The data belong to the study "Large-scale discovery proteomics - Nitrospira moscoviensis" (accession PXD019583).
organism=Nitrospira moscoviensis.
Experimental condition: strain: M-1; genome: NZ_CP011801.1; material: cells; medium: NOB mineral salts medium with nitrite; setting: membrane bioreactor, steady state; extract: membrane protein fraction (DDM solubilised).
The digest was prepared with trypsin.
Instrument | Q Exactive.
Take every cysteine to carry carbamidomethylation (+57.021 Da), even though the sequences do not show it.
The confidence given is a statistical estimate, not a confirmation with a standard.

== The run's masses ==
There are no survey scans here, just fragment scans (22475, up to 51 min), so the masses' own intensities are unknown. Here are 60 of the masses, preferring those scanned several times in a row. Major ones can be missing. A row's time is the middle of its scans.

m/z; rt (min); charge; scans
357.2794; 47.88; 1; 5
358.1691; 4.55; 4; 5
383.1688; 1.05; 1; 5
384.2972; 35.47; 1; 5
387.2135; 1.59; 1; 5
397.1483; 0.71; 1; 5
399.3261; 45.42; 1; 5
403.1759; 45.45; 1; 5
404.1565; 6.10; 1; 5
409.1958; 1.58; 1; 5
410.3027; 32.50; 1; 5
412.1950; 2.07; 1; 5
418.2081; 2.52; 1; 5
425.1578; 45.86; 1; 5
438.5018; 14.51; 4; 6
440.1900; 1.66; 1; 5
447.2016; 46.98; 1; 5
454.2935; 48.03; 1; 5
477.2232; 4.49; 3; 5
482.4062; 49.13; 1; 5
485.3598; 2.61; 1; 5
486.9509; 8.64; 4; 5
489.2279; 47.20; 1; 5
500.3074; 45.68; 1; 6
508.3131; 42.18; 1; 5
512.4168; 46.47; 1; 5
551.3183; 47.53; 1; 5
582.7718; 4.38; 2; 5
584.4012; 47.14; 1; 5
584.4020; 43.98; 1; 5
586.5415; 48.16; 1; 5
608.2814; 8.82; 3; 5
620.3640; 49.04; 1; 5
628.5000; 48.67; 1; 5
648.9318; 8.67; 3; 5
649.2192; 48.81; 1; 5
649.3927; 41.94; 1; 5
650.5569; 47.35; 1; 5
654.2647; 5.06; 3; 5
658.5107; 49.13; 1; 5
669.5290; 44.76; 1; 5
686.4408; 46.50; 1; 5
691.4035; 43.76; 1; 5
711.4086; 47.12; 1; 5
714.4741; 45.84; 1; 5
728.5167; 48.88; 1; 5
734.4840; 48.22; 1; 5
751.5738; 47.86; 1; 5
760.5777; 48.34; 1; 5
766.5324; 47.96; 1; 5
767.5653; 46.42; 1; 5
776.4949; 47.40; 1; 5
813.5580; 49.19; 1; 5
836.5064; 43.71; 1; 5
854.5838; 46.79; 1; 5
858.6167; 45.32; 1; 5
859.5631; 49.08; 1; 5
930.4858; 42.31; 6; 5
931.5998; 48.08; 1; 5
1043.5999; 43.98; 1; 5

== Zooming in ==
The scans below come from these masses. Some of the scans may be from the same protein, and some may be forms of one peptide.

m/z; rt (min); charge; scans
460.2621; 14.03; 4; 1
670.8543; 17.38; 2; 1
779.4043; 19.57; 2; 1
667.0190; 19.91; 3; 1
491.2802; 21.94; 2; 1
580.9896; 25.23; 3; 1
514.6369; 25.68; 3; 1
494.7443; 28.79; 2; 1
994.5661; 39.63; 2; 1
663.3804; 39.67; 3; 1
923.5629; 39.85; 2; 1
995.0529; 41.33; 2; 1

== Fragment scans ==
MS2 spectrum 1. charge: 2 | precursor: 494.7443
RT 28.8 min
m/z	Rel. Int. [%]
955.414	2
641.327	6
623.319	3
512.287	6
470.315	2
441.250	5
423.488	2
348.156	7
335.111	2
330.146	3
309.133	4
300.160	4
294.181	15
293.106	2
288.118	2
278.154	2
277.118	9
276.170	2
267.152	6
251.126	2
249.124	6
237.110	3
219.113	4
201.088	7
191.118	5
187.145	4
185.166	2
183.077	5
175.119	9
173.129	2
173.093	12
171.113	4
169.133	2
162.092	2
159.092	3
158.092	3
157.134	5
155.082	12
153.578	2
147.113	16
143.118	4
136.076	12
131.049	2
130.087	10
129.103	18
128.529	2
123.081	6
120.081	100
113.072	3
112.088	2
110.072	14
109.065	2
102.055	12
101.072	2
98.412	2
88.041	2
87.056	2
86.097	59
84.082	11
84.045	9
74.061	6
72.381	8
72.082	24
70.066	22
Assignments:
147.113 y1
294.181 y2
441.250 y3
512.287 y4
641.327 y5
201.088 b2
348.156 b3
129.103 y1-H2O
130.087 y1-NH3
276.170 y2-H2O
623.319 y5-H2O
183.077 b2-H2O
330.146 b3-H2O
102.055 a1
173.093 a2
84.045 Imm-E-H2O
84.082 Imm-K-NH3
120.081 Imm-F
Match: EAFEAFFK, 0.99
Source protein: TMEM205-like domain-containing protein (NITMOv2_3325, A0A0K2GFI5)

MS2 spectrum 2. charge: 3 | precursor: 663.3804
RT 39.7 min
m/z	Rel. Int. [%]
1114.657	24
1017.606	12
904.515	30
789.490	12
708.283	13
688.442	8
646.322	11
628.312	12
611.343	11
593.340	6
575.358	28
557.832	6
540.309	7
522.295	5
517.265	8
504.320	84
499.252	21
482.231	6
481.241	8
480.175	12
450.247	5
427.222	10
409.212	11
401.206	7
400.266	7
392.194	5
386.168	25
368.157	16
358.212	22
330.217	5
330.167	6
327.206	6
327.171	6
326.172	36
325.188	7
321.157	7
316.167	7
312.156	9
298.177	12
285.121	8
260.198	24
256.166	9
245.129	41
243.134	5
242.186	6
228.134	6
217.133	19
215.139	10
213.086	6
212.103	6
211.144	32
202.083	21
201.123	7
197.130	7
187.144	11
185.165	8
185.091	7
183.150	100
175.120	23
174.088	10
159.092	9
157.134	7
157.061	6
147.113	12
Assignments:
147.113 y1
260.198 y2
504.320 y4
575.358 y5
688.442 y6
789.490 y7
904.515 y8
1017.606 y9
1114.657 y10
557.832 y10++
202.083 b2
517.265 b5
242.186 y2-H2O
285.121 b3-H2O
386.168 b4-H2O
499.252 b5-H2O
646.322 b6-H2O
174.088 a2
312.156 int IDT-H2O
316.167 int APF
326.172 int PID
330.167 int IDT
358.212 int IFP
401.206 int DTLA
427.222 int PIDT
540.309 int PIDTL
611.343 int PIDTLA
Match: NSTTIFPIPIDTLAPFIK, 0.99
Source protein: Protein QmcA (NITMOv2_0375, A0A0K2G754)

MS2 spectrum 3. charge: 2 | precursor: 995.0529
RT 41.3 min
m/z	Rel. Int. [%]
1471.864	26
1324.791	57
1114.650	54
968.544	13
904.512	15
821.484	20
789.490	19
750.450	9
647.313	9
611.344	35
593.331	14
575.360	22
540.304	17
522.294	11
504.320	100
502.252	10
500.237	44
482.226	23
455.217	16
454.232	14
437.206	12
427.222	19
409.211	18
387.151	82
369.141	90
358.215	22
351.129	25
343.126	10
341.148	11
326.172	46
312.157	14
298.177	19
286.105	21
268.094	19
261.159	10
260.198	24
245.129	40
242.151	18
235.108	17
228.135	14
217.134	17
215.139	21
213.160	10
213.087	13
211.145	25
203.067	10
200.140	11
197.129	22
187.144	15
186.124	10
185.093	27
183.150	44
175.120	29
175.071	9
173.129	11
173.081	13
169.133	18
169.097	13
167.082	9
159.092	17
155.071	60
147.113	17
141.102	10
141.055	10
Compared with scan 2, the neutral mass is about 0.97 Da heavier. Shared peaks include scan 2's y1, y2, y4, y5, y7, y8 and y10.
Assignments:
147.113 y1
260.198 y2
504.320 y4
575.360 y5
789.490 y7
904.512 y8
1114.650 y10
1324.791 y12
1471.864 y13
203.067 b2
286.105 b3-H2O
387.151 b4-H2O
500.237 b5-H2O
647.313 b6-H2O
175.071 a2
326.172 int PID
358.215 int IFP
427.222 int PIDT
540.304 int PIDTL
611.344 int PIDTLA
Match: N[Deamidated]STTIFPIPIDTLAPFIK, 0.99
Source protein: Protein QmcA (NITMOv2_0375, A0A0K2G754)

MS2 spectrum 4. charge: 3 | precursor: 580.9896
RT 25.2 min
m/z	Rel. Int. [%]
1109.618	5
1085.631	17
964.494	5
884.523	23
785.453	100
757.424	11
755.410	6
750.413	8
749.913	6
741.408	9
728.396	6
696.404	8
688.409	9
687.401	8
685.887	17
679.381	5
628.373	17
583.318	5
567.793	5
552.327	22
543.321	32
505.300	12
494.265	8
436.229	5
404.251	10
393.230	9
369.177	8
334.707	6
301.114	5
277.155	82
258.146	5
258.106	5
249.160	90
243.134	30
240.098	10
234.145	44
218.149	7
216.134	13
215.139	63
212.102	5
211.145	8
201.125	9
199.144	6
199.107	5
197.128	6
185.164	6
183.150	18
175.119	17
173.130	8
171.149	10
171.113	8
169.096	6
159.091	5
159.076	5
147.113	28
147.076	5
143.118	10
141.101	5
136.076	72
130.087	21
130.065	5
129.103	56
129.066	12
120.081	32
Assignments:
147.113 y1
234.145 y2
404.251 y4
505.300 y5
1085.631 y10
543.321 y10++
628.373 y12++
685.887 y13++
749.913 y14++
243.134 b2
129.103 y1-H2O
130.087 y1-NH3
216.134 y2-H2O
741.408 y14-NH3++
215.139 a2
258.146 int VTG
301.114 int QN[Deamidated]G
750.413 y14++ M+1
Match: IEQN[Deamidated]GLPDRLVTGLSK, 0.99
Source protein: Transcriptional regulator, MarR family (NITMOv2_3818, A0A0K2GGW6)

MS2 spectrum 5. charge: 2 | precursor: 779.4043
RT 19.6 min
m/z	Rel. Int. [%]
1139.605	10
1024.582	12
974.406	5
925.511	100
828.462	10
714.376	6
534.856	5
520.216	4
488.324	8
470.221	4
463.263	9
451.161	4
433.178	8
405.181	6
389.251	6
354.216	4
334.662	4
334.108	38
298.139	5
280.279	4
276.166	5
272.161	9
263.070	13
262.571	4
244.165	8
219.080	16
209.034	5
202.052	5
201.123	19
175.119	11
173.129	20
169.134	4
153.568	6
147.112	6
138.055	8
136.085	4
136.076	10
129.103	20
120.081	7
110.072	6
Assignments:
175.119 y1
276.166 y2
389.251 y3
488.324 y4
828.462 y7
925.511 y8
463.263 y8++
1024.582 y9
1139.605 y10
201.123 b2
272.161 b3
714.376 y6-NH3
173.129 a2
244.165 a3
219.080 int AM[Oxidation]
263.070 int M[Oxidation]D
334.108 int AM[Oxidation]D
433.178 int VAM[Oxidation]D
Match: TVAM[Oxidation]DVPPQDVITR, 0.99
Source protein: Protein QmcA (NITMOv2_0375, A0A0K2G754)

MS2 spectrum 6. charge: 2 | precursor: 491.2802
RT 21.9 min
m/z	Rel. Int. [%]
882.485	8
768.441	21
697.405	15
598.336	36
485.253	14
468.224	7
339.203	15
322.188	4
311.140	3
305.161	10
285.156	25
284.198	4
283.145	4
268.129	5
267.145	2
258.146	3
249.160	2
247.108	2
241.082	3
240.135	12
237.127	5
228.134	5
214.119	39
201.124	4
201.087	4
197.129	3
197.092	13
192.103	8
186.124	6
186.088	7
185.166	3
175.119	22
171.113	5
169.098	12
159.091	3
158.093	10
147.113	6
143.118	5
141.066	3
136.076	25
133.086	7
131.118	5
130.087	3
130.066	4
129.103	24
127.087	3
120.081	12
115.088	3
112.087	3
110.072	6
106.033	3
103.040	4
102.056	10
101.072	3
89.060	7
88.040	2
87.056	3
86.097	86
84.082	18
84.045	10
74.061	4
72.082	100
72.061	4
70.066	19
Assignments:
175.119 y1
322.188 y2
485.253 y3
598.336 y4
697.405 y5
768.441 y6
882.485 y7
214.119 b2
285.156 b3
158.093 y1-NH3
305.161 y2-NH3
468.224 y3-NH3
197.092 b2-NH3
267.145 b3-H2O
268.129 b3-NH3
186.124 a2
143.118 int AV-CO
171.113 int AV
186.088 int NA
283.145 int YF-CO
284.198 int AVI
311.140 int YF
72.082 Imm-V
86.097 Imm-L/I
87.056 Imm-N
112.087 Imm-R-NH3
120.081 Imm-F
136.076 Imm-Y
Match: VNAVIYFR, 0.99
Source protein: Protein QmcA (NITMOv2_0375, A0A0K2G754)

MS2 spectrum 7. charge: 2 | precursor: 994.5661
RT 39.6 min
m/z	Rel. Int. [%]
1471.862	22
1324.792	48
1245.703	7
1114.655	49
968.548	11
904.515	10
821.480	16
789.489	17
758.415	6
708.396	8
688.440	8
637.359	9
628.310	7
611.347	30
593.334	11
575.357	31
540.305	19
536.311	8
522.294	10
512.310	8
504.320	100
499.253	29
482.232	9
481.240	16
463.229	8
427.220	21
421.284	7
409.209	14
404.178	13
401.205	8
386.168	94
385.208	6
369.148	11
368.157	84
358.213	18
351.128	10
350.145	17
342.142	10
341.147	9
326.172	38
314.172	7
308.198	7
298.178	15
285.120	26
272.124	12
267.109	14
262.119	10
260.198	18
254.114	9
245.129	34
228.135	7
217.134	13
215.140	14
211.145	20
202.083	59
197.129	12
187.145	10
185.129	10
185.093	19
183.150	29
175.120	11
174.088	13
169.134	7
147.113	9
Same neutral mass as scan 2, at another charge and at about the same time. Recurring here: scan 2's y1, y2, y4, y5, y6, y7, y8 and y10.
Assignments:
147.113 y1
260.198 y2
504.320 y4
575.357 y5
688.440 y6
789.489 y7
904.515 y8
1114.655 y10
1324.792 y12
1471.862 y13
202.083 b2
404.178 b4
285.120 b3-H2O
386.168 b4-H2O
499.253 b5-H2O
174.088 a2
183.150 int PI-CO
185.129 int LA
187.145 int TI-CO
197.129 int TI-H2O
211.145 int PI
215.140 int TI
217.134 int FP-CO
245.129 int FP
308.198 int PIP
326.172 int PID
358.213 int IFP
401.205 int DTLA
421.284 int PIPI
427.220 int PIDT
536.311 int PIPID
540.305 int PIDTL
637.359 int PIPIDT
Match: NSTTIFPIPIDTLAPFIK, 0.99
Source protein: Protein QmcA (NITMOv2_0375, A0A0K2G754)

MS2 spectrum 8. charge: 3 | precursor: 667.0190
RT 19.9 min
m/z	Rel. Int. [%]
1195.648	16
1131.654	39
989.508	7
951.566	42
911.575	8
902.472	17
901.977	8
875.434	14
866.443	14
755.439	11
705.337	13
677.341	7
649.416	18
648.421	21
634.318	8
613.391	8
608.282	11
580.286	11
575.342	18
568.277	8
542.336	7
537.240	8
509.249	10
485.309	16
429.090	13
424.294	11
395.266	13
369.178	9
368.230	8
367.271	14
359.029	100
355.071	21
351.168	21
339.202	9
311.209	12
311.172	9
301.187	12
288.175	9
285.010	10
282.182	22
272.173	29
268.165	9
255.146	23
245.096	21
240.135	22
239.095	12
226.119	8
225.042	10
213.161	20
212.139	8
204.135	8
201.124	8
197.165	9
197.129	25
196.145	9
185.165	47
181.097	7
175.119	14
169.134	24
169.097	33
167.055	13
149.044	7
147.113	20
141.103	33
Assignments:
272.173 y2
755.439 y7
951.566 y9
1195.648 y11
866.443 y16++
197.129 b2
268.165 b3
339.202 b4
255.146 y2-NH3
368.230 y3-NH3
1131.654 y11-CH4SO
169.134 a2
311.209 a4
240.135 int PAA
311.172 int PAAA
Match: VPAAAEQHPM[Oxidation]PVAAEVLRP, 0.90
Source protein: NADH-quinone oxidoreductase, membrane subunit M (nuoM, A0A0K2G7P2)

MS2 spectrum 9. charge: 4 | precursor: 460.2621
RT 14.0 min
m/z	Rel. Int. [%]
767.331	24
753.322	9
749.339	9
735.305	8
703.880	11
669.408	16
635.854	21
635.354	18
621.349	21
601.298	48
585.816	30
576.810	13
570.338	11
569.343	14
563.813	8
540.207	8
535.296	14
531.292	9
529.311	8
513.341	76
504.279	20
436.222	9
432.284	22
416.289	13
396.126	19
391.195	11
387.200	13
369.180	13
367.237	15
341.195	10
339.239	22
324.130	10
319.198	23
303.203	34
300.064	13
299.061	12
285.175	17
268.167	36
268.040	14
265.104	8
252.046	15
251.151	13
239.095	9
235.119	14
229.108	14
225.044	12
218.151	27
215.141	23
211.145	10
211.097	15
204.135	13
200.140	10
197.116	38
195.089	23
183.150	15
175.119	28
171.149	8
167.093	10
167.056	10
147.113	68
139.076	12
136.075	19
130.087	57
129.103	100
Assignments:
147.113 y1
218.151 y2
319.198 y3
432.284 y4
569.343 y5
285.175 y5++
387.200 b3
601.298 b5
436.222 b7++
535.296 b9++
585.816 b10++
635.354 b11++
703.880 b12++
129.103 y1-H2O
130.087 y1-NH3
200.140 y2-H2O
576.810 b10-H2O++
635.854 b11++ M+1
Match: RTEVDNRVVTVHLTAK, 0.99
Source protein: Transcriptional regulator, MarR family (NITMOv2_3818, A0A0K2GGW6)
Likely co-fragmented peptide: IEGHTDNVPIGVK [z=3] - y3 303.203, y4 416.289, y5 513.341, b7 767.331

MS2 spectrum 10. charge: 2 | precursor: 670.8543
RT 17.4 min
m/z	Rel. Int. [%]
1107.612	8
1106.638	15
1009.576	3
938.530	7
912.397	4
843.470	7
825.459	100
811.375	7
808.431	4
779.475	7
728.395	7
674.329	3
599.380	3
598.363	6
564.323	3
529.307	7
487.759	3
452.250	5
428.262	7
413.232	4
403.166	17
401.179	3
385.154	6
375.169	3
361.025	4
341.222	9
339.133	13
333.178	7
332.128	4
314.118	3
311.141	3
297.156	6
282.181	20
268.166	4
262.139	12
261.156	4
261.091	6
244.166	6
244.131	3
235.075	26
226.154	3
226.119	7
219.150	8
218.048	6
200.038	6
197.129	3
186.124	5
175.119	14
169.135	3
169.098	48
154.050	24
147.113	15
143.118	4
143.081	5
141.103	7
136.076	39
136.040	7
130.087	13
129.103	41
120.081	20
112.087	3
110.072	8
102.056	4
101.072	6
Assignments:
175.119 y1
529.307 y5
728.395 y8
825.459 y9
413.232 y9++
938.530 y10
1009.576 y11
1106.638 y12
235.075 b2
332.128 b3
403.166 b4
808.431 y9-NH3
314.118 b3-H2O
385.154 b4-H2O
452.250 b5-CH4SO
375.169 a4
226.119 int PGA
268.166 int LPG
282.181 int PAL
297.156 int PGAA
112.087 Imm-R-NH3
Match: SM[Oxidation]PALPGAAPAVSR, 0.99
Source protein: NADH-quinone oxidoreductase, membrane subunit M (nuoM, A0A0K2G7P2)

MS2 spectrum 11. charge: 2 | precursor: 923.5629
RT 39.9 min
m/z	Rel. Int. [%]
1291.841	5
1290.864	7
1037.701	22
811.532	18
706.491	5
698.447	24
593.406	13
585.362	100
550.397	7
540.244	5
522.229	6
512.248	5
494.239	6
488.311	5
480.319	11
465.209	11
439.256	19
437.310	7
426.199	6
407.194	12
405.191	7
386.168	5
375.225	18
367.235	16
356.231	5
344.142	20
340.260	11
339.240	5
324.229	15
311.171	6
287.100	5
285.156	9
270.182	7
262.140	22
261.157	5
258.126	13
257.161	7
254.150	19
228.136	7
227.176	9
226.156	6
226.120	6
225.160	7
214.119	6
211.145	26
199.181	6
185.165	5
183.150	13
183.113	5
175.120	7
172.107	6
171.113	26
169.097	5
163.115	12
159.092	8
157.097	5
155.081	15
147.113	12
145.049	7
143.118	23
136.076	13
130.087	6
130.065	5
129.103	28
Assignments:
147.113 y1
262.140 y2
375.225 y3
488.311 y4
585.362 y5
698.447 y6
811.532 y7
1037.701 y9
171.113 b2
270.182 b3
129.103 y1-H2O
130.087 y1-NH3
143.118 a2
214.119 int VGG
254.150 int PGV
287.100 int GGN[Deamidated]G
311.171 int GPGV
324.229 int LLP
340.260 int IIL
367.235 int PGVI
437.310 int ILLP
439.256 int PLID
480.319 int PGVII
593.406 int PGVIIL
Match: GLVGGN[Deamidated]GPGVIILLPLIDK, 0.85; alternatively GLVGGNGPGVIILLPLIDK at M+1, 0.05
Source protein: Protein QmcA (NITMOv2_0375, A0A0K2G754)

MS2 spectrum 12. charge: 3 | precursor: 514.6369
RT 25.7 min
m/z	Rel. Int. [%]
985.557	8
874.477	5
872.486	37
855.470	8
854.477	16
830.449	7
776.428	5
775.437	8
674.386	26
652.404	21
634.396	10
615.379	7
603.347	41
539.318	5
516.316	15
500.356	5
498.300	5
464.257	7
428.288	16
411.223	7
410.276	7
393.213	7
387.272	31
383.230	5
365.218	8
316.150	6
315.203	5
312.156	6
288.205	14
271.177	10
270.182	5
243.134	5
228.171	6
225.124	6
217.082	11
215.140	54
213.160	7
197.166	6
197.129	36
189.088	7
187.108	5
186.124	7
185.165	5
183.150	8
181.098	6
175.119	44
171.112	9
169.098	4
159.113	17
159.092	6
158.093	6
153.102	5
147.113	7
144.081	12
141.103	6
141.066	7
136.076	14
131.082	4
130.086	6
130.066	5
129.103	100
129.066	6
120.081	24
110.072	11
Assignments:
175.119 y1
288.205 y2
387.272 y3
516.316 y4
603.347 y5
674.386 y6
775.437 y7
872.486 y8
243.134 b2
158.093 y1-NH3
271.177 y2-NH3
498.300 y4-H2O
854.477 y8-H2O
225.124 b2-H2O
312.156 b3-H2O
411.223 b4-H2O
539.318 b5-H2O
652.404 b6-H2O
215.140 a2
159.113 int SV-CO
169.098 int SV-H2O
185.165 int VI-CO
187.108 int SV
189.088 int SE-CO
213.160 int VI
217.082 int SE
228.171 int VK
315.203 int SVK
316.150 int SEV
383.230 int LPTA
428.288 int LSVK
Match: ELSVKLPTASEVIR, 0.99
Source protein: Transcriptional regulator, MarR family (NITMOv2_3818, A0A0K2GGW6)

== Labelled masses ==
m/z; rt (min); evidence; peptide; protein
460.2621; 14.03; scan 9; RTEVDNRVVTVHLTAK; Transcriptional regulator, MarR family (A0A0K2GGW6)
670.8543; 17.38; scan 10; SM[Oxidation]PALPGAAPAVSR; nuoM
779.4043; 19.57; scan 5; TVAM[Oxidation]DVPPQDVITR; Protein QmcA (A0A0K2G754)
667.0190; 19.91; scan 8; VPAAAEQHPM[Oxidation]PVAAEVLRP; nuoM
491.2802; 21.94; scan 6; VNAVIYFR; Protein QmcA (A0A0K2G754)
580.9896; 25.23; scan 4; IEQN[Deamidated]GLPDRLVTGLSK; Transcriptional regulator, MarR family (A0A0K2GGW6)
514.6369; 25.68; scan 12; ELSVKLPTASEVIR; Transcriptional regulator, MarR family (A0A0K2GGW6)
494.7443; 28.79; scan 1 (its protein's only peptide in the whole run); EAFEAFFK; TMEM205-like domain-containing protein (A0A0K2GFI5) (rests on one peptide)
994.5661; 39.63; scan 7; NSTTIFPIPIDTLAPFIK; Protein QmcA (A0A0K2G754)
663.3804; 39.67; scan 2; NSTTIFPIPIDTLAPFIK; Protein QmcA (A0A0K2G754)
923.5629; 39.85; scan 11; GLVGGN[Deamidated]GPGVIILLPLIDK; Protein QmcA (A0A0K2G754)
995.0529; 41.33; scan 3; N[Deamidated]STTIFPIPIDTLAPFIK; Protein QmcA (A0A0K2G754)

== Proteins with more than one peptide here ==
- Scans 2, 3, 5, 6, 7 and 11: 4 peptides of Protein QmcA (NITMOv2_0375, A0A0K2G754). These scans cover residues 40-58, 66-79, 86-93 and 232-249 of its 254 residues.
- Scans 4, 9 and 12: 3 peptides of Transcriptional regulator, MarR family (NITMOv2_3818, A0A0K2GGW6). These scans cover residues 7-22, 67-80 and 92-107 of its 220 residues.
- Scans 8 and 10: 2 peptides of NADH-quinone oxidoreductase, membrane subunit M (nuoM, A0A0K2G7P2). These scans cover residues 484-516 of its 516 residues.